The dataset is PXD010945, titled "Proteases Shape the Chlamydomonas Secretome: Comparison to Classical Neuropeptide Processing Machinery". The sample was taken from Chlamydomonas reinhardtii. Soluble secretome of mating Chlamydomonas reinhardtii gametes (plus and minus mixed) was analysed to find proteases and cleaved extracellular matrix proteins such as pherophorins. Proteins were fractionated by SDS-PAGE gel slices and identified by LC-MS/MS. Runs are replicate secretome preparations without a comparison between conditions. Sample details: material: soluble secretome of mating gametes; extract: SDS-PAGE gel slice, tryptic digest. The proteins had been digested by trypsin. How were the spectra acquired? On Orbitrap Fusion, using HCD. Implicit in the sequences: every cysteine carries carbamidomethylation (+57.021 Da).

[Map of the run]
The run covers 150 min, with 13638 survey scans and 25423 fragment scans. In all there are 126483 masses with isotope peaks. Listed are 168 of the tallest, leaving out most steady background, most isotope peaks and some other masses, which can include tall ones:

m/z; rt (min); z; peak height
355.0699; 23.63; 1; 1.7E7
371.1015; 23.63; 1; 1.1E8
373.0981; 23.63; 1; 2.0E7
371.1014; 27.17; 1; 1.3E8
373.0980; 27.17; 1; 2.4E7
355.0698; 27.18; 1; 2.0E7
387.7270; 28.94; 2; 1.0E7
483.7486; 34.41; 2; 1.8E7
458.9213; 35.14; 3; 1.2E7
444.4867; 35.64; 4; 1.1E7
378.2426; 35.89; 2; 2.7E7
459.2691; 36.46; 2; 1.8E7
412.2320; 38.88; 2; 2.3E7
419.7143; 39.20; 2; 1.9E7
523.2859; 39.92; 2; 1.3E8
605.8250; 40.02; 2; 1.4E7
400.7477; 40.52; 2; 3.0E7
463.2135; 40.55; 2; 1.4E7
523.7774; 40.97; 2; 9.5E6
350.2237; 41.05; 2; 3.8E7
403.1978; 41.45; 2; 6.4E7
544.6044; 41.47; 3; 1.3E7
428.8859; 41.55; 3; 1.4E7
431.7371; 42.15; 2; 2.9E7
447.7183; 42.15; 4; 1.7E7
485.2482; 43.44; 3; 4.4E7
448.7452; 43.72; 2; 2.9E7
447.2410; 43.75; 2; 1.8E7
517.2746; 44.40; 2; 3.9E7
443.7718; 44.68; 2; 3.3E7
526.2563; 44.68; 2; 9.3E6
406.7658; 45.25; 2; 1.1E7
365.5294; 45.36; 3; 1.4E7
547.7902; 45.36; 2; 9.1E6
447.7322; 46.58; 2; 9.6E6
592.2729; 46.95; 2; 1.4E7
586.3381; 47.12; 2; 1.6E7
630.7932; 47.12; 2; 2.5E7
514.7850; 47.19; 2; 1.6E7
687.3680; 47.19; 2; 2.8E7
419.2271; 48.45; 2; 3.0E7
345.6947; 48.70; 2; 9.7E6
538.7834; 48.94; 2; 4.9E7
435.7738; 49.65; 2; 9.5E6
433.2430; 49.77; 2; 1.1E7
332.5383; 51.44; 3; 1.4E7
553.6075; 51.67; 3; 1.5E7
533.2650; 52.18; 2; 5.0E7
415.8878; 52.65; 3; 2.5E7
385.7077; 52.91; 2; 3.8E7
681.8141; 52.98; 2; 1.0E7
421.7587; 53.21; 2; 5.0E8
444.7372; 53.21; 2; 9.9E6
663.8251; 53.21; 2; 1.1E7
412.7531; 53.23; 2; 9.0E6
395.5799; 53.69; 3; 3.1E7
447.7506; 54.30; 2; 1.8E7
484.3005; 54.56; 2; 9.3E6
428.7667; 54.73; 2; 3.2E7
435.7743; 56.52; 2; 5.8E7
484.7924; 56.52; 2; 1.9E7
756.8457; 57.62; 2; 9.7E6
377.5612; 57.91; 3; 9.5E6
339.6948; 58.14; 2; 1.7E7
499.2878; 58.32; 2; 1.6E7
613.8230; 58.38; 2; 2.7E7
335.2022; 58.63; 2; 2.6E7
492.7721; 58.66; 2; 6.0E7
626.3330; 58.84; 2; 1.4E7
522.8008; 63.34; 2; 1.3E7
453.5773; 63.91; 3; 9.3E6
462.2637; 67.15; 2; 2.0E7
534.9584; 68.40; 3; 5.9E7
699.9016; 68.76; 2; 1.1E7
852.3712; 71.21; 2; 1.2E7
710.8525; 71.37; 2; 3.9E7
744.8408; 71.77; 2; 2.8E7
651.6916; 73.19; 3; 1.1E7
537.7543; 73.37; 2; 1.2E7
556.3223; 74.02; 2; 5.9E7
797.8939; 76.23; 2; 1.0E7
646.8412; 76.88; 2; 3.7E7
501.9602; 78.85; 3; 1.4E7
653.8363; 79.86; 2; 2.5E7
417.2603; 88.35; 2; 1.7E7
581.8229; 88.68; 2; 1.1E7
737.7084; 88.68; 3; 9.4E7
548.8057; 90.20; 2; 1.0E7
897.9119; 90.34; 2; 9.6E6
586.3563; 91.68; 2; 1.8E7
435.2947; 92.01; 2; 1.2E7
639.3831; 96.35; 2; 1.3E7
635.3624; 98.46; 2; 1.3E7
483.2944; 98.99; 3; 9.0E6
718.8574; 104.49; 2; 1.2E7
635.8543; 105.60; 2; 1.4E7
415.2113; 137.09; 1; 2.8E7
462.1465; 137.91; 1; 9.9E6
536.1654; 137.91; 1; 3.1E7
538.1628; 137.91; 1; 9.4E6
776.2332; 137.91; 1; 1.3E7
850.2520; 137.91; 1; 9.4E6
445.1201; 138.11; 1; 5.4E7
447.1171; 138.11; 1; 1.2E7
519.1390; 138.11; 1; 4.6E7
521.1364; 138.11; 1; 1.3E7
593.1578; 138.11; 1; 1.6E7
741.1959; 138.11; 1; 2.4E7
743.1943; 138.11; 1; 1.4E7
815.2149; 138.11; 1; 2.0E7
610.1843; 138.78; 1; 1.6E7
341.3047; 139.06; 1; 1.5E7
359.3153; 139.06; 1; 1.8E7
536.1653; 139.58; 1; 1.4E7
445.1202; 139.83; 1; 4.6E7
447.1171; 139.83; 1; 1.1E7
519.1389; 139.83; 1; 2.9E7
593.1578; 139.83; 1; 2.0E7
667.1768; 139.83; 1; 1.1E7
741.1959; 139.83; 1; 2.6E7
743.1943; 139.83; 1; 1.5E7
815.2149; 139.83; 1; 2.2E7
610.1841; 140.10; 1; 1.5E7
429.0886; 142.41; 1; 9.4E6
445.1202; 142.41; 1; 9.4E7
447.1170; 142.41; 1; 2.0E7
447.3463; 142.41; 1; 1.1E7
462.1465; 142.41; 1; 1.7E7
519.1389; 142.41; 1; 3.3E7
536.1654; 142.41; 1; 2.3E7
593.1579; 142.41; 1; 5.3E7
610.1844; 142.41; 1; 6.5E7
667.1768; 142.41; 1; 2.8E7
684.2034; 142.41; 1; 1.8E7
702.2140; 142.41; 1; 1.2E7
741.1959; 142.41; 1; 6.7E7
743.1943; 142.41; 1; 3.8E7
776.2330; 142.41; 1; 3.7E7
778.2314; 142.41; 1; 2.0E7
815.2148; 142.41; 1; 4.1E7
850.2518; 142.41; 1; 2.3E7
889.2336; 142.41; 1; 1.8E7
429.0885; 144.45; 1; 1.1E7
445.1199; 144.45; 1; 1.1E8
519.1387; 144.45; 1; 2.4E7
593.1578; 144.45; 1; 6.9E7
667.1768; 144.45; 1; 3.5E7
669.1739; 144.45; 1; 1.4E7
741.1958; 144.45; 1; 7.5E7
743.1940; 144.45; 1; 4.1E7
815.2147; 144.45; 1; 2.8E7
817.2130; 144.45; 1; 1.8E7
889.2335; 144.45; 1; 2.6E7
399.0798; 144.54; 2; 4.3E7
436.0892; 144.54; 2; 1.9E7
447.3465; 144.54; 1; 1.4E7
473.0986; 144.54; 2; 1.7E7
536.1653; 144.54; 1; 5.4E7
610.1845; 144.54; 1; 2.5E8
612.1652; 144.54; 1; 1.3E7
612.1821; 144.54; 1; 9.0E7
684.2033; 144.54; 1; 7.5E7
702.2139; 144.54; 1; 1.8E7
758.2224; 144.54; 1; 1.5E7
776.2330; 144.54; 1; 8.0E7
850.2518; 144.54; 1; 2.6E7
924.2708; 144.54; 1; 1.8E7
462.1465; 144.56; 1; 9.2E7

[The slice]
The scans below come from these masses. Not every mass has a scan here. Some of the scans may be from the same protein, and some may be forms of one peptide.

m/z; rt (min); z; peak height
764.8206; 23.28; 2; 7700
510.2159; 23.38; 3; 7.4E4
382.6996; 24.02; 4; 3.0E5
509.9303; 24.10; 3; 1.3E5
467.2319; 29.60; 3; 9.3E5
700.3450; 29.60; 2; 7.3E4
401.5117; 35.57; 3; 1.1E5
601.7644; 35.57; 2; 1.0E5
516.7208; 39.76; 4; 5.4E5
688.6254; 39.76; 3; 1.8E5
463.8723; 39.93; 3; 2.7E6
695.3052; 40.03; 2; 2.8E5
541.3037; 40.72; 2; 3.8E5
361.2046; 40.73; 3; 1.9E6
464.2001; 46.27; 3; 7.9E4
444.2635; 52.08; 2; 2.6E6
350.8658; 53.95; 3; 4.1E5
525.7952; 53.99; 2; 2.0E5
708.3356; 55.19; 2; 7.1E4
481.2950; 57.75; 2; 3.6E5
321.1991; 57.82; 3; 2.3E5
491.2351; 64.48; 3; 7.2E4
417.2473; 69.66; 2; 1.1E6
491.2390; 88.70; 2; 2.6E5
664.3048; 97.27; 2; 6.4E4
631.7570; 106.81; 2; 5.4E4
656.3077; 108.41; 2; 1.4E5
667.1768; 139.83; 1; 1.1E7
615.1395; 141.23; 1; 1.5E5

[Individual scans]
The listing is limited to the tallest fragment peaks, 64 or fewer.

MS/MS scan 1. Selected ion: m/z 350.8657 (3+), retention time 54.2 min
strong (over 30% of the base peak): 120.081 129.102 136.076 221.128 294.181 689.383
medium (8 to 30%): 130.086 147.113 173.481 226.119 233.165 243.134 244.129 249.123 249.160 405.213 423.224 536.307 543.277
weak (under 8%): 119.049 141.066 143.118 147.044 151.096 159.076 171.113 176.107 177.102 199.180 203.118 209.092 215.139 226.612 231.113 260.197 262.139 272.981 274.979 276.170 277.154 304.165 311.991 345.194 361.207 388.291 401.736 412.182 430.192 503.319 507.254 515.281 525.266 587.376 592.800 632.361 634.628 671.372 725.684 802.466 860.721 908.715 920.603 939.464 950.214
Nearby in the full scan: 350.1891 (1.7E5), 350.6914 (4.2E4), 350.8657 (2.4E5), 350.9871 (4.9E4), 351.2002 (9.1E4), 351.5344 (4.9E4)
Labelled peaks: y1 = 147.113; y2 = 260.197; y3 = 388.291; y4 = 503.319; y5 = 632.361; y6 = 689.383; y6^2 = 345.194; y7 = 802.466; y7^2 = 401.736; b2 = 249.123; y1-H2O = 129.102; y1-NH3 = 130.086; y6-H2O = 671.372; b2-H2O = 231.113; a2 = 221.128; GEDK internal = 430.192; immonium F = 120.081
Candidate peptides:
  TFLGEDKLK (99%)
From: Phosphomannomutase (CHLRE_14g626900v5, A0A2K3CYC9)

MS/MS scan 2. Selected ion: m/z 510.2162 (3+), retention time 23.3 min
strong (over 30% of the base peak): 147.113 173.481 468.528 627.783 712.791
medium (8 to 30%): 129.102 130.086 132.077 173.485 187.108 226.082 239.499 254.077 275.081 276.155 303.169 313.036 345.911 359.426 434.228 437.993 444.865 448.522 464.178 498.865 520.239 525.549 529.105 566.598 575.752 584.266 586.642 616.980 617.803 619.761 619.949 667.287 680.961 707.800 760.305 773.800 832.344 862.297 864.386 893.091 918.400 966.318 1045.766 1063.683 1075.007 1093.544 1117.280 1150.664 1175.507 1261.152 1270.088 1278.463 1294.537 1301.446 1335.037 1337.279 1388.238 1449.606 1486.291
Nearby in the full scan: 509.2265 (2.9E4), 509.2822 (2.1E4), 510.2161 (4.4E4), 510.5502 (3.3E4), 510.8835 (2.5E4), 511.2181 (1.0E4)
Labelled peaks: y1 = 147.113; y2 = 276.155; y5 = 667.287; y8^2 = 520.239; y9^2 = 584.266; y10^2 = 627.783; y11^2 = 707.800; b2 = 275.081; y1-H2O = 129.102; y1-NH3 = 130.086; y9-NH3^2 = 575.752
Candidate peptides:
  NCSQSERDEFEK (99%)
From: Phosphomannomutase (CHLRE_14g626900v5, A0A2K3CYC9)

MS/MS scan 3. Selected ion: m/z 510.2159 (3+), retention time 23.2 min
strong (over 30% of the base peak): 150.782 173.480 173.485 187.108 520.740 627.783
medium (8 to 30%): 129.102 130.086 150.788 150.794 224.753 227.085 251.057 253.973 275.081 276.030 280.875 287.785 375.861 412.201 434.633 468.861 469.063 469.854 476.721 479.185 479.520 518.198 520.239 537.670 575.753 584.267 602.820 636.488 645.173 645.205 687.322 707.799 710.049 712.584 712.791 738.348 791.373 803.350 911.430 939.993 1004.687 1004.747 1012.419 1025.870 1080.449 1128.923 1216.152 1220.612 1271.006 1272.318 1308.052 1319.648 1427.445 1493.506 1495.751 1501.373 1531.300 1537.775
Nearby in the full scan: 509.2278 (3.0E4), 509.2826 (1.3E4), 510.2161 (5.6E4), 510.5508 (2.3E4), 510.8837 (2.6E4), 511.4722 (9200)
Same precursor as scan 2 and at about the same time. The peaks in common include that scan's b2, y8^2, y9^2, y10^2 and y11^2.
Labelled peaks: y6^2 = 412.201; y7^2 = 476.721; y8^2 = 520.239; y9^2 = 584.267; y10^2 = 627.783; y11^2 = 707.799; b2 = 275.081; y1-H2O = 129.102; y1-NH3 = 130.086; y9-NH3^2 = 575.753
Candidate peptides:
  NCSQSERDEFEK (99%)
From: Phosphomannomutase (CHLRE_14g626900v5, A0A2K3CYC9)

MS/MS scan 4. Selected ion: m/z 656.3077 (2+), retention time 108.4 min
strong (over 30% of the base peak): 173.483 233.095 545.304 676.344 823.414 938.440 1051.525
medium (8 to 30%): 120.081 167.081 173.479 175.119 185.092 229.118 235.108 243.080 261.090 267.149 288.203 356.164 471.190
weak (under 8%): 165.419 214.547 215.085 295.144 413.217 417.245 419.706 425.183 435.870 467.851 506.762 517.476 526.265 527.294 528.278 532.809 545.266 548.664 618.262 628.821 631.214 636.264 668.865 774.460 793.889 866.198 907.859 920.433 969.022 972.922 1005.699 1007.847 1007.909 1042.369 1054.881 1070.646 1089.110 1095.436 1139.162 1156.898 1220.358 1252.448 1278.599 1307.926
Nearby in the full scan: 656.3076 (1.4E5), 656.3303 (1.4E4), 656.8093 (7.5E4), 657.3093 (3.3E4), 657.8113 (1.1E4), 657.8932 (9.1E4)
Labelled peaks: y1 = 175.119; y2 = 288.203; y3 = 417.245; y4 = 545.304; y5 = 676.344; y6 = 823.414; y7 = 938.440; y8 = 1051.525; y8^2 = 526.265; b2 = 261.090; b5 = 636.264; y4-H2O = 527.294; y4-NH3 = 528.278; y7-H2O = 920.433; b2-H2O = 243.080; b3-H2O = 356.164; b4-H2O = 471.190; b5-H2O = 618.262; a2 = 233.095; LD internal = 229.118; immonium F = 120.081
Candidate peptides:
  EMLDFMQELR (99%)
From: Phosphomannomutase (CHLRE_14g626900v5, A0A2K3CYC9)

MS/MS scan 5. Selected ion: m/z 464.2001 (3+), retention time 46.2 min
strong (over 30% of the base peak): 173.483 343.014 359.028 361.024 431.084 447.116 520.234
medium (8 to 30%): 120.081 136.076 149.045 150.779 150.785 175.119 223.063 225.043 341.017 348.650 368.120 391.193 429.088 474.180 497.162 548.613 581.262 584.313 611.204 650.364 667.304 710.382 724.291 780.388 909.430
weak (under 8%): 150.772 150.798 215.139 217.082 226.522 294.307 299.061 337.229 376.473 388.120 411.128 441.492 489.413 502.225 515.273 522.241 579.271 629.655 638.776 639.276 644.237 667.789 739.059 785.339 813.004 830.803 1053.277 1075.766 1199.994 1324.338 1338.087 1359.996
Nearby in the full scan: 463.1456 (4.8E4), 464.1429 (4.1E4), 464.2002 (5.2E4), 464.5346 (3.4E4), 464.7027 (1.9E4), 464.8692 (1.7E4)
Labelled peaks: y1 = 175.119; y3 = 391.193; y4 = 520.234; y5 = 667.304; y6 = 780.388; y7 = 909.430; y9^2 = 581.262; y10^2 = 638.776; b6 = 611.204; b7 = 724.291; y4-H2O = 502.225; N[+0.9840]DH internal = 368.120; N[+0.9840]DHE internal = 497.162; immonium F = 120.081; y10^2 isotope = 639.276
Candidate peptides:
  GGN[+0.9840]DHEIFESER (98%)
From: Phosphomannomutase (CHLRE_14g626900v5, A0A2K3CYC9)

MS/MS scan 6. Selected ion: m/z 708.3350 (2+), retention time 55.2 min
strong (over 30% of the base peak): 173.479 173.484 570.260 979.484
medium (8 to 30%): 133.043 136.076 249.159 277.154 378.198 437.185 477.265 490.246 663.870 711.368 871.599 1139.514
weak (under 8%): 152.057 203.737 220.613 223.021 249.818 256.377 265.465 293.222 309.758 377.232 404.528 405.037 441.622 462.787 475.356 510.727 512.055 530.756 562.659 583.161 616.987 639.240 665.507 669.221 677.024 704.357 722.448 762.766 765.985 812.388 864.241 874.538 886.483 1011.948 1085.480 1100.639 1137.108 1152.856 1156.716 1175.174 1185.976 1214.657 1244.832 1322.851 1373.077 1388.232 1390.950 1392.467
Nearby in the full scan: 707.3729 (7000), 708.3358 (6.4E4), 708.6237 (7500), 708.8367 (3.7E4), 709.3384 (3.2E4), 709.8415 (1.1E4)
Labelled peaks: y9 = 979.484; y9^2 = 490.246; y10 = 1139.514; y10^2 = 570.260; b2 = 277.154; b3 = 437.185; a2 = 249.159; immonium C(cam) = 133.043; immonium Y = 136.076
Candidate peptides:
  YICISYEAPSGR (60%)
From: Methyltransferase domain-containing protein (CHLRE_10g440650v5, A0A2K3DAH6), if the peptide is right

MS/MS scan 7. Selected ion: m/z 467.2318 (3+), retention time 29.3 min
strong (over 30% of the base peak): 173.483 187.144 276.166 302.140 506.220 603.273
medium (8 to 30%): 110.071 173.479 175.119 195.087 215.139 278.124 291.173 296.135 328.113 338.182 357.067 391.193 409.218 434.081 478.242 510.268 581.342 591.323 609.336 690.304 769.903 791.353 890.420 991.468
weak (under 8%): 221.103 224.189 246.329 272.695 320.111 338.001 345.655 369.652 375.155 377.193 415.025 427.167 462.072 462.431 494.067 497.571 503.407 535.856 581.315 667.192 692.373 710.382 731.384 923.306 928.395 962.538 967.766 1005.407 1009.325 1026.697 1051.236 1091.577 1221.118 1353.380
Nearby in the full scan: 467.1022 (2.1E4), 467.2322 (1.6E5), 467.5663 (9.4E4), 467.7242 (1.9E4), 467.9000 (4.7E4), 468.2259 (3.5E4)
Labelled peaks: y1 = 175.119; y2 = 276.166; y3 = 391.193; y4 = 506.220; y5 = 603.273; y5^2 = 302.140; y6 = 690.304; y6^2 = 345.655; y7 = 791.353; y8 = 890.420; y9 = 991.468; b2 = 215.139; b4 = 409.218; b5 = 510.268; b6 = 609.336; b7 = 710.382; b6-H2O = 591.323; b7-H2O = 692.373; a2 = 187.144; a6 = 581.342; GH internal = 195.087; GHT-H2O internal = 278.124; GHT internal = 296.135; PDD internal = 328.113; HTV internal = 338.182; immonium H = 110.071
Candidate peptides:
  TLGHTVTSPDDTR (99%)
From: Phosphomannomutase (CHLRE_14g626900v5, A0A2K3CYC9)

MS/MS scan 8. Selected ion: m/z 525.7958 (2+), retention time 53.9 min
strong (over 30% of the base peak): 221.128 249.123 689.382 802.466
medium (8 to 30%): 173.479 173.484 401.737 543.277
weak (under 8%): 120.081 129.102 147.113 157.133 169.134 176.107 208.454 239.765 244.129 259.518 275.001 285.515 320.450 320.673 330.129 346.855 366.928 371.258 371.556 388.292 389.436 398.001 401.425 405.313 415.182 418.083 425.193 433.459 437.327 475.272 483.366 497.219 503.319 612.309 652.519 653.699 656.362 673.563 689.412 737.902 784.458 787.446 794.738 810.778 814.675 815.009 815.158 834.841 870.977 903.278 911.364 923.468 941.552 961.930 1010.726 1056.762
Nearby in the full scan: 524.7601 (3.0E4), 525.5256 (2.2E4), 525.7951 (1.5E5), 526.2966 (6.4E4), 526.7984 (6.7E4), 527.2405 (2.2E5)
Same neutral mass as scan 1, at another charge and at about the same time. The peaks in common include that scan's b2, y1, y3, y4, y6, y7 and y7^2.
Labelled peaks: y1 = 147.113; y3 = 388.292; y4 = 503.319; y6 = 689.382; y7 = 802.466; y7^2 = 401.737; y8^2 = 475.272; b2 = 249.123; y1-H2O = 129.102; y7-H2O = 784.458; a2 = 221.128; DK internal = 244.129; LGED internal = 415.182; immonium F = 120.081
Candidate peptides:
  TFLGEDKLK (99%)
From: Phosphomannomutase (CHLRE_14g626900v5, A0A2K3CYC9)

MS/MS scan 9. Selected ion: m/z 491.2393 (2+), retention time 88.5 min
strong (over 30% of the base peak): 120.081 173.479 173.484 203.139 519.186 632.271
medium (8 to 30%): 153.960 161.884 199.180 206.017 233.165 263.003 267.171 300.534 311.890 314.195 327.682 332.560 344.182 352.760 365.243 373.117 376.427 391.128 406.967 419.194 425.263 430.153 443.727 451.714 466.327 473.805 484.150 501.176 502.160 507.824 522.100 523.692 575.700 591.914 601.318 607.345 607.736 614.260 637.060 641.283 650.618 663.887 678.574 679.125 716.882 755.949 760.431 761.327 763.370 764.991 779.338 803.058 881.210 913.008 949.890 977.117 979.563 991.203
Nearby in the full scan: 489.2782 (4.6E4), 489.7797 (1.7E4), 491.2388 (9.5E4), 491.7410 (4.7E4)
Labelled peaks: y2 = 203.139; b4 = 519.186; b5 = 632.271; b6 = 779.338; b3-NH3 = 373.117; b4-H2O = 501.176; b4-NH3 = 502.160; b5-H2O = 614.260; b6-H2O = 761.327; TEI internal = 344.182; CTE internal = 391.128; immonium F = 120.081
Candidate peptides:
  QCTEIFLA (90%)
From: Phosphomannomutase (CHLRE_14g626900v5, A0A2K3CYC9)

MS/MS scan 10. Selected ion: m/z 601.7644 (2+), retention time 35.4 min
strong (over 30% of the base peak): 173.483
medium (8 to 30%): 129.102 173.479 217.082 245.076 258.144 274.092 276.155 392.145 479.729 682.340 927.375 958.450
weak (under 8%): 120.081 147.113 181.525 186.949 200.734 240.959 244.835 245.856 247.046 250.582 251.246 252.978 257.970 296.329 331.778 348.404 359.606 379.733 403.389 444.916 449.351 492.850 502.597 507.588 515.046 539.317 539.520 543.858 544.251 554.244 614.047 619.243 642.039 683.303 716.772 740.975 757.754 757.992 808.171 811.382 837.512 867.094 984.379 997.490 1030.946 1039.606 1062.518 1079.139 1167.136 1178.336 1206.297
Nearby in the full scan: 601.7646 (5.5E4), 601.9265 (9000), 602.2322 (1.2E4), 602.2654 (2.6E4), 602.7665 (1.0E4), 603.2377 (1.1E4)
Labelled peaks: y1 = 147.113; y2 = 276.155; y4 = 554.244; y5 = 682.340; y6 = 811.382; y7 = 958.450; y7^2 = 479.729; y8^2 = 544.251; b2 = 245.076; b3 = 392.145; b7 = 927.375; y1-H2O = 129.102; y2-H2O = 258.144; a2 = 217.082; immonium F = 120.081
Candidate peptides:
  DEFEKYDEK (99%)
From: Phosphomannomutase (CHLRE_14g626900v5, A0A2K3CYC9)

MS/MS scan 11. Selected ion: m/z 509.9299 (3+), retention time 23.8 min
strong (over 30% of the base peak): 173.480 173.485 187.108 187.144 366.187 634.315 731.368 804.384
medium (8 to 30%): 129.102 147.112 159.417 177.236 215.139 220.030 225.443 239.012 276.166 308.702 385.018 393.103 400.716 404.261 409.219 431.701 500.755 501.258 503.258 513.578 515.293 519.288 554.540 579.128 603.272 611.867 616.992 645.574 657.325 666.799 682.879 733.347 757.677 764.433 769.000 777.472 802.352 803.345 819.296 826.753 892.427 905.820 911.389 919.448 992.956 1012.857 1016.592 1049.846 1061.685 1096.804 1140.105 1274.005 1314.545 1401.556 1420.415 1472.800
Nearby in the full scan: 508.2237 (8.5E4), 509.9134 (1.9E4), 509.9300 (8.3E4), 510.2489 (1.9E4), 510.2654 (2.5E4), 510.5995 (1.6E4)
Relative to scan 7, the neutral mass is about 128.09 Da heavier. Shared peaks include scan 7's b2 and b4. Moved by the same mass, divided by the ion's charge: that scan's y2 to 404.261 (y3 here), y3 to 519.288 (y4 here), y4 to 634.315 (y5 here), y5 to 731.368 (y6 here), y5^2 to 366.187 (y6^2 here).
Labelled peaks: y1 = 147.112; y3 = 404.261; y4 = 519.288; y5 = 634.315; y6 = 731.368; y6^2 = 366.187; y8 = 919.448; y12^2 = 657.325; b2 = 215.139; b4 = 409.219; y1-H2O = 129.102; y9-H2O^2 = 500.755; a2 = 187.144; y9-H2O^2 isotope = 501.258
Candidate peptides:
  TLGHTVTSPDDTRK (99%)
From: Phosphomannomutase (CHLRE_14g626900v5, A0A2K3CYC9)

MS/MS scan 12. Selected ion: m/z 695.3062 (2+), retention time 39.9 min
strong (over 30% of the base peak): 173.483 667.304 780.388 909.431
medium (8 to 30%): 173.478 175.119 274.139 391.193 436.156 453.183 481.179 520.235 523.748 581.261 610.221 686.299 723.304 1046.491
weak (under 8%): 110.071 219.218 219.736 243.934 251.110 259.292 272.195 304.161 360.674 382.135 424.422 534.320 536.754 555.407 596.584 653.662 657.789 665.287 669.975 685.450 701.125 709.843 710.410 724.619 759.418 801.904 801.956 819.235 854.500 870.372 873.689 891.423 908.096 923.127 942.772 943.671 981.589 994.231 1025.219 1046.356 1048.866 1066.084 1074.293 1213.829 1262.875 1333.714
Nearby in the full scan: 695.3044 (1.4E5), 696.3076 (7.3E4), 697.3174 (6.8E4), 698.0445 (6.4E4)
Relative to scan 5, the neutral mass is about 0.98 Da lighter. Recurring here: that scan's y1, y3, y4, y5, y6, y7 and y9^2. Shifted by that mass: scan 5's b6 to 610.221, b7 to 723.304.
Labelled peaks: y1 = 175.119; y2 = 304.161; y3 = 391.193; y4 = 520.235; y5 = 667.304; y6 = 780.388; y7 = 909.431; y8 = 1046.491; y8^2 = 523.748; y9^2 = 581.261; b5 = 481.179; b6 = 610.221; b7 = 723.304; b8 = 870.372; y7-H2O = 891.423; y11-H2O^2 = 657.789; a5 = 453.183; precursor-H2O^2 = 686.299; DHE internal = 382.135; immonium H = 110.071
Candidate peptides:
  GGNDHEIFESER (99%)
From: Phosphomannomutase (CHLRE_14g626900v5, A0A2K3CYC9)

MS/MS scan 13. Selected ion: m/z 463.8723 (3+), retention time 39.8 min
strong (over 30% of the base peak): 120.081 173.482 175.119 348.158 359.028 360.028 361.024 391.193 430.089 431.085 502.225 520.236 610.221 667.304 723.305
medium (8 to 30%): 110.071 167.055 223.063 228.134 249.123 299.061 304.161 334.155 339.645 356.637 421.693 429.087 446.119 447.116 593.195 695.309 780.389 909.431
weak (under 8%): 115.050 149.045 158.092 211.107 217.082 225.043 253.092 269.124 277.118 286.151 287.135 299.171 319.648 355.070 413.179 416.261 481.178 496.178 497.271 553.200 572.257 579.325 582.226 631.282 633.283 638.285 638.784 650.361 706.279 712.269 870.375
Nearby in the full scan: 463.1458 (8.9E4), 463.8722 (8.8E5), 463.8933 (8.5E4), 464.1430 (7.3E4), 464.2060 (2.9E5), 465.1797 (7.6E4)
The same neutral mass as scan 12, at another charge and at about the same time. Recurring here: that scan's b8, y1, y2, y3, y4, y5, y6 and y7.
Labelled peaks: y1 = 175.119; y2 = 304.161; y3 = 391.193; y4 = 520.236; y5 = 667.304; y5^2 = 334.155; y6 = 780.389; y7 = 909.431; y10^2 = 638.285; b2 = 115.050; b5 = 481.178; b6 = 610.221; b7 = 723.305; b8 = 870.375; y1-NH3 = 158.092; y2-H2O = 286.151; y2-NH3 = 287.135; y4-H2O = 502.225; y9-H2O^2 = 572.257; b6-NH3 = 593.195; b7-NH3 = 706.279; a6 = 582.226; precursor^2 = 695.309; ES internal = 217.082; FE-CO internal = 249.123; DH internal = 253.092; FE internal = 277.118; NDHE internal = 496.178; immonium H = 110.071; immonium F = 120.081; y10^2 isotope = 638.784
Candidate peptides:
  GGNDHEIFESER (99%)
From: Phosphomannomutase (CHLRE_14g626900v5, A0A2K3CYC9)

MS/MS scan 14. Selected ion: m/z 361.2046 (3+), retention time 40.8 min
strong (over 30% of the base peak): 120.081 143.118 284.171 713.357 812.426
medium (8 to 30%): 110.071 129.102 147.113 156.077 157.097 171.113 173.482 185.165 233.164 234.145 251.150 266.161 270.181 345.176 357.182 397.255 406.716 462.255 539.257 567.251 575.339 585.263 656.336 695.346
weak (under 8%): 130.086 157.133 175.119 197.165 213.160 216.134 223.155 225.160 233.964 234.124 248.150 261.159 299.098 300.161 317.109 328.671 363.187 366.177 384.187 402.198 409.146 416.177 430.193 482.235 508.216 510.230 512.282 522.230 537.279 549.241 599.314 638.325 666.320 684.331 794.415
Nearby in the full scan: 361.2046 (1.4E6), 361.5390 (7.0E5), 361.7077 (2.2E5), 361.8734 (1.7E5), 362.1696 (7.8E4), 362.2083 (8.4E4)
Labelled peaks: y1 = 147.113; y2 = 284.171; y3 = 397.255; y4 = 512.282; y5 = 599.314; y5^2 = 300.161; y6 = 656.336; y6^2 = 328.671; y7 = 713.357; y7^2 = 357.182; y8 = 812.426; y8^2 = 406.716; b2 = 157.097; b3 = 270.181; y1-NH3 = 130.086; y2-H2O = 266.161; y6-H2O = 638.325; y7-H2O = 695.346; y8-H2O = 794.415; a2 = 129.102; GI-CO internal = 143.118; GI internal = 171.113; IV-CO internal = 185.165; IV internal = 213.160; LH-CO internal = 223.155; LH internal = 251.150; GGSD internal = 317.109; DLH internal = 366.177; immonium H = 110.071
Candidate peptides:
  VGIVGGSDLHK (99%)
From: Phosphomannomutase (CHLRE_14g626900v5, A0A2K3CYC9)

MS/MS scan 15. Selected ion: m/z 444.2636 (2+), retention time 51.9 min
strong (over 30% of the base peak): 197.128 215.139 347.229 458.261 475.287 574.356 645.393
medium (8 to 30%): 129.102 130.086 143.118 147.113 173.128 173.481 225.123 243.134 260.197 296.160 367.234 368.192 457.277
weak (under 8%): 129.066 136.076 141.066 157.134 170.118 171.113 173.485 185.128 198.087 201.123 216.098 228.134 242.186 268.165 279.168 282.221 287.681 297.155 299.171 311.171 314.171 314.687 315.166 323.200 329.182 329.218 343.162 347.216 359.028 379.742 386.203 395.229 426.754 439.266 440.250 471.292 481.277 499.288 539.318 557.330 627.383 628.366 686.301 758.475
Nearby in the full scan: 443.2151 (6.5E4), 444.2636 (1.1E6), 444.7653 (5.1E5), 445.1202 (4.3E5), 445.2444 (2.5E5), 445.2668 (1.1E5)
Labelled peaks: y1 = 147.113; y2 = 260.197; y3 = 347.229; y4 = 475.287; y5 = 574.356; y5^2 = 287.681; y6 = 645.393; y6^2 = 323.200; y7 = 758.475; y7^2 = 379.742; b2 = 243.134; b3 = 314.171; y1-H2O = 129.102; y1-NH3 = 130.086; y2-H2O = 242.186; y3-H2O = 329.218; y4-H2O = 457.277; y4-NH3 = 458.261; y5-NH3 = 557.330; y5-NH3^2 = 279.168; y6-H2O = 627.383; y6-NH3 = 628.366; y6-NH3^2 = 314.687; b2-H2O = 225.123; b3-H2O = 296.160; b4-H2O = 395.229; a2 = 215.139; AV-CO internal = 143.118; LA-CO internal = 157.134; AV internal = 171.113; SL-CO internal = 173.128; LA internal = 185.128; QS-H2O internal = 198.087; SL internal = 201.123; QS internal = 216.098; VQ internal = 228.134; VQS-H2O internal = 297.155; AVQ internal = 299.171; QSL-H2O internal = 311.171; VQS internal = 315.166; QSL internal = 329.182; AVQS internal = 386.203
Candidate peptides:
  ELAVQSLK (99%)
From: Phosphomannomutase (CHLRE_14g626900v5, A0A2K3CYC9)

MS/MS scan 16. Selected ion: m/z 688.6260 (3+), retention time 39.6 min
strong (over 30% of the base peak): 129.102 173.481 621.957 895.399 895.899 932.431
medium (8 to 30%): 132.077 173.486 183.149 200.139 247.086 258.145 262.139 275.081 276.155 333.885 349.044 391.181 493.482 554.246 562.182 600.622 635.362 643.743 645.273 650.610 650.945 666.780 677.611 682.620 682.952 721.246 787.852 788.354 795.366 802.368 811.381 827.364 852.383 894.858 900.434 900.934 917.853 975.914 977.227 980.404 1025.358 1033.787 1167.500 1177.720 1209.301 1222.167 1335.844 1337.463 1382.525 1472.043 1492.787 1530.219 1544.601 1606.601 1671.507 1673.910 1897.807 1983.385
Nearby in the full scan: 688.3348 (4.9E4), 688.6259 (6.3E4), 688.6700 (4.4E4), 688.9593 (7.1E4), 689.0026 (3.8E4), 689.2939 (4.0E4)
Relative to scan 2, the neutral mass is about 535.23 Da heavier. The peaks in common include that scan's b2 and y2. Shifted by that mass, divided by the ion's charge: scan 2's y8^2 to 787.852 (y12^2 here), y10^2 to 895.399 (y14^2 here).
Labelled peaks: y2 = 276.155; y3 = 391.181; y4 = 554.246; y6 = 811.381; y12^2 = 787.852; y14^2 = 895.399; y15^3 = 650.610; b2 = 275.081; b11 = 1382.525; b14^2 = 894.858; y1-H2O = 129.102; y2-H2O = 258.145; a2 = 247.086; precursor-H2O^3 = 682.620; precursor-NH3^3 = 682.952; y15^3 isotope = 650.945; y12^2 isotope = 788.354; y14^2 isotope = 895.899
Candidate peptides:
  NCSQSERDEFEKYDEK (90%)
From: Phosphomannomutase (CHLRE_14g626900v5, A0A2K3CYC9)

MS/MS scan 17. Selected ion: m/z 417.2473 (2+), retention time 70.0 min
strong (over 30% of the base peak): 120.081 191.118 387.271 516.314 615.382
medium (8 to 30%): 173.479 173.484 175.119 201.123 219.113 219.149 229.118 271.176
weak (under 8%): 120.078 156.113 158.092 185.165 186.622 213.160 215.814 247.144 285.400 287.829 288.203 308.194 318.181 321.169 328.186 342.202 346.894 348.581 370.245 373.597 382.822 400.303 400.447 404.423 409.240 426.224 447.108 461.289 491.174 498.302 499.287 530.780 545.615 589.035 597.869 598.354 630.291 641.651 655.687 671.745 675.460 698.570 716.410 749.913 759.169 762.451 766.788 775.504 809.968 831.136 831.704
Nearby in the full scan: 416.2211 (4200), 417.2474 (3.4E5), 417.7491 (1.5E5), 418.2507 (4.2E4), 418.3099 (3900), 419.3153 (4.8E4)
Labelled peaks: y1 = 175.119; y2 = 288.203; y3 = 387.271; y4 = 516.314; y5 = 615.382; y5^2 = 308.194; y6 = 762.451; b2 = 219.113; b3 = 318.181; y1-NH3 = 158.092; y2-NH3 = 271.176; y3-NH3 = 370.245; y4-H2O = 498.302; y4-NH3 = 499.287; y5-NH3 = 598.354; a2 = 191.118; VL-CO internal = 185.165; VE-CO internal = 201.123; VL internal = 213.160; FV-CO internal = 219.149; VE internal = 229.118; FV internal = 247.144; VEV internal = 328.186; EVL internal = 342.202; immonium F = 120.081
Candidate peptides:
  AFVEVLR (99%)
From: Phosphomannomutase (CHLRE_14g626900v5, A0A2K3CYC9)

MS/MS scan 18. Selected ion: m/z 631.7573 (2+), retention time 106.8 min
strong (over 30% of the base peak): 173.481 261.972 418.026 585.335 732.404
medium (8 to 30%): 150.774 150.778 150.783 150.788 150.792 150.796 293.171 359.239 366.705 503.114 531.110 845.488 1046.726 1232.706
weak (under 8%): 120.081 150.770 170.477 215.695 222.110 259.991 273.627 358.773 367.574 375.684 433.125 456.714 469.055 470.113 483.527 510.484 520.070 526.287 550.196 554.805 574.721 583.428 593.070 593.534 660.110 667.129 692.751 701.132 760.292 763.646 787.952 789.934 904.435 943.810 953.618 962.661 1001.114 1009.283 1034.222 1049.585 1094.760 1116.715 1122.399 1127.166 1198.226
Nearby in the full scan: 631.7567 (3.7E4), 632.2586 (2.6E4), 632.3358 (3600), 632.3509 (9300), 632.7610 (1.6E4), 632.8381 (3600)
Labelled peaks: nothing assigned
Candidate peptides: no confident match

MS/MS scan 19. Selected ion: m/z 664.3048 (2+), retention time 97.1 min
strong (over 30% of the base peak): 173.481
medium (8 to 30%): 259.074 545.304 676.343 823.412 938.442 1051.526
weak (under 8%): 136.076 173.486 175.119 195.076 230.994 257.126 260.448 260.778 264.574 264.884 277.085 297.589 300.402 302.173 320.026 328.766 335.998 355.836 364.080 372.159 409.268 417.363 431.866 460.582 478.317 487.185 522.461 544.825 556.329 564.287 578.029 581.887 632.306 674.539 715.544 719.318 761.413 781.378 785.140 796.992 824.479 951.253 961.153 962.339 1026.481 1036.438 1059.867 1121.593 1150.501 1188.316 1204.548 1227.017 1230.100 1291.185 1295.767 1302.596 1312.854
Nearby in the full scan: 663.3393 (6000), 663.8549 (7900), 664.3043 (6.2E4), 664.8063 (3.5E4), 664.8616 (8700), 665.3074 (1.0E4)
Relative to scan 4, this peptide measures about 15.99 Da heavier. Shared peaks include scan 4's y1, y4, y5, y6, y7 and y8. Shifted by that mass: that scan's b2 to 277.085.
Labelled peaks: y1 = 175.119; y4 = 545.304; y5 = 676.343; y6 = 823.412; y7 = 938.442; y8 = 1051.526; b2 = 277.085; b2-H2O = 259.074; b3-H2O = 372.159; b4-H2O = 487.185; precursor-CH4SO^2 = 632.306
Candidate peptides:
  EM[+15.9949]LDFMQELR (99%)
From: Phosphomannomutase (CHLRE_14g626900v5, A0A2K3CYC9)

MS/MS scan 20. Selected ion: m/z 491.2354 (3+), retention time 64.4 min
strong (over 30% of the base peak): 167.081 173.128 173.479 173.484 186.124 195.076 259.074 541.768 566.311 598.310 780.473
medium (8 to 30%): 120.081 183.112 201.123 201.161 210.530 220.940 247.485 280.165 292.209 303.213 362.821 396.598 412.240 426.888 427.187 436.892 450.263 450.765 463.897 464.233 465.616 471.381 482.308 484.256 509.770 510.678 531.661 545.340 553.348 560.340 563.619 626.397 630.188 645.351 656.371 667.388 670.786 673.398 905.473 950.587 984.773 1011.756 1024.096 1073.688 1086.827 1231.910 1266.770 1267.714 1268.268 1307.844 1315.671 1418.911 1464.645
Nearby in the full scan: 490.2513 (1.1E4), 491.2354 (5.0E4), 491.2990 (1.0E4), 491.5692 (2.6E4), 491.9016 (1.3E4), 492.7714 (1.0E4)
Labelled peaks: y2 = 303.213; y4 = 545.340; y5 = 673.398; y7^2 = 484.256; y8^2 = 541.768; y9^2 = 598.310; y5-NH3 = 656.371; y8-CH4SO^2 = 509.770; y9-CH4SO^2 = 566.311; b2-H2O = 259.074; immonium F = 120.081
Candidate peptides:
  EM[+15.9949]LDFM[+15.9949]QELRK (99%)
From: Phosphomannomutase (CHLRE_14g626900v5, A0A2K3CYC9)

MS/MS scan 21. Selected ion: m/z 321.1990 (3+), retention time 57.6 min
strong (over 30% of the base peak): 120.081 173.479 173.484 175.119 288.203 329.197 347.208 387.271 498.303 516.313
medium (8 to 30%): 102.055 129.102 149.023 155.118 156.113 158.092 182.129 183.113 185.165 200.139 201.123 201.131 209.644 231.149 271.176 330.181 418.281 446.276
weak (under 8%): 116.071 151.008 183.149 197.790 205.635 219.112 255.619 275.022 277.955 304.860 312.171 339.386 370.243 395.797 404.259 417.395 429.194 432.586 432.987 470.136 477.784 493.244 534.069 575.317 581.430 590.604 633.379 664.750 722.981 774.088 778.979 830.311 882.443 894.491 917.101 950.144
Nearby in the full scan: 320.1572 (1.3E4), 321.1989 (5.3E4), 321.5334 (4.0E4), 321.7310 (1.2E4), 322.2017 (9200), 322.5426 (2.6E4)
Against scan 17, this peptide measures about 128.10 Da heavier. Shared peaks include that scan's y1, y2, y3 and y4. Shifted by that mass: scan 17's b2 to 347.208 (b3 here), b3 to 446.276 (b4 here).
Labelled peaks: y1 = 175.119; y2 = 288.203; y3 = 387.271; y4 = 516.313; b2 = 200.139; b3 = 347.208; b4 = 446.276; b5 = 575.317; y1-NH3 = 158.092; y2-NH3 = 271.176; y3-NH3 = 370.243; y4-H2O = 498.303; b2-H2O = 182.129; b2-NH3 = 183.113; b3-H2O = 329.197; b3-NH3 = 330.181; a4 = 418.281; AF internal = 219.112; immonium E = 102.055; immonium F = 120.081
Candidate peptides:
  KAFVEVLR (99%)
From: Phosphomannomutase (CHLRE_14g626900v5, A0A2K3CYC9)

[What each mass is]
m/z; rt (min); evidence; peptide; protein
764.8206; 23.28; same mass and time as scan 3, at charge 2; NCSQSERDEFEK; Phosphomannomutase (A0A2K3CYC9)
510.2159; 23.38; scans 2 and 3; NCSQSERDEFEK; Phosphomannomutase (A0A2K3CYC9)
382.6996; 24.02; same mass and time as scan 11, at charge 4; TLGHTVTSPDDTRK; Phosphomannomutase (A0A2K3CYC9)
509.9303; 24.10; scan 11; TLGHTVTSPDDTRK; Phosphomannomutase (A0A2K3CYC9)
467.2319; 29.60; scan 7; TLGHTVTSPDDTR; Phosphomannomutase (A0A2K3CYC9)
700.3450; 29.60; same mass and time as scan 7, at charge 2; TLGHTVTSPDDTR; Phosphomannomutase (A0A2K3CYC9)
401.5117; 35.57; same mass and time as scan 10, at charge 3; DEFEKYDEK; Phosphomannomutase (A0A2K3CYC9)
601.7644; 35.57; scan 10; DEFEKYDEK; Phosphomannomutase (A0A2K3CYC9)
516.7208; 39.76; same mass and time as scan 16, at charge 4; NCSQSERDEFEKYDEK; Phosphomannomutase (A0A2K3CYC9)
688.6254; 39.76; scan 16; NCSQSERDEFEKYDEK; Phosphomannomutase (A0A2K3CYC9)
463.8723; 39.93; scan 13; GGNDHEIFESER; Phosphomannomutase (A0A2K3CYC9)
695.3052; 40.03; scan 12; GGNDHEIFESER; Phosphomannomutase (A0A2K3CYC9)
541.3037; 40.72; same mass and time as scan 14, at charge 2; VGIVGGSDLHK; Phosphomannomutase (A0A2K3CYC9)
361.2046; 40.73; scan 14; VGIVGGSDLHK; Phosphomannomutase (A0A2K3CYC9)
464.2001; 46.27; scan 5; GGN[+0.9840]DHEIFESER; Phosphomannomutase (A0A2K3CYC9)
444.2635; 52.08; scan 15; ELAVQSLK; Phosphomannomutase (A0A2K3CYC9)
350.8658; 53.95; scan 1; TFLGEDKLK; Phosphomannomutase (A0A2K3CYC9)
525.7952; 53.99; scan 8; TFLGEDKLK; Phosphomannomutase (A0A2K3CYC9)
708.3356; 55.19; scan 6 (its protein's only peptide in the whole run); YICISYEAPSGR (uncertain); Methyltransferase domain-containing protein (A0A2K3DAH6), if the peptide is right (rests on one peptide)
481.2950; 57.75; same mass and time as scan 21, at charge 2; KAFVEVLR; Phosphomannomutase (A0A2K3CYC9)
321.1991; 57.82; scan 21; KAFVEVLR; Phosphomannomutase (A0A2K3CYC9)
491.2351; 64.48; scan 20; EM[+15.9949]LDFM[+15.9949]QELRK; Phosphomannomutase (A0A2K3CYC9)
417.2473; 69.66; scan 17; AFVEVLR; Phosphomannomutase (A0A2K3CYC9)
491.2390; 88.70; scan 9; QCTEIFLA; Phosphomannomutase (A0A2K3CYC9)
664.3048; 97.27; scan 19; EM[+15.9949]LDFMQELR; Phosphomannomutase (A0A2K3CYC9)
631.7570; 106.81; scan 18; unknown; -
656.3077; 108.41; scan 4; EMLDFMQELR; Phosphomannomutase (A0A2K3CYC9)
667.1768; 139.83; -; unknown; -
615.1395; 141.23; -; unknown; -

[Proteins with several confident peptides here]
- Scans 1, 2, 3, 4, 5, 7, 8, 9, 10, 11, 12, 13, 14, 15, 16, 17, 19, 20 and 21: 14 peptides of Phosphomannomutase (CHLRE_14g626900v5, A0A2K3CYC9). These scans cover residues 26-36, 40-50, 80-96, 134-149, 154-161 and 211-244 of its 244 residues.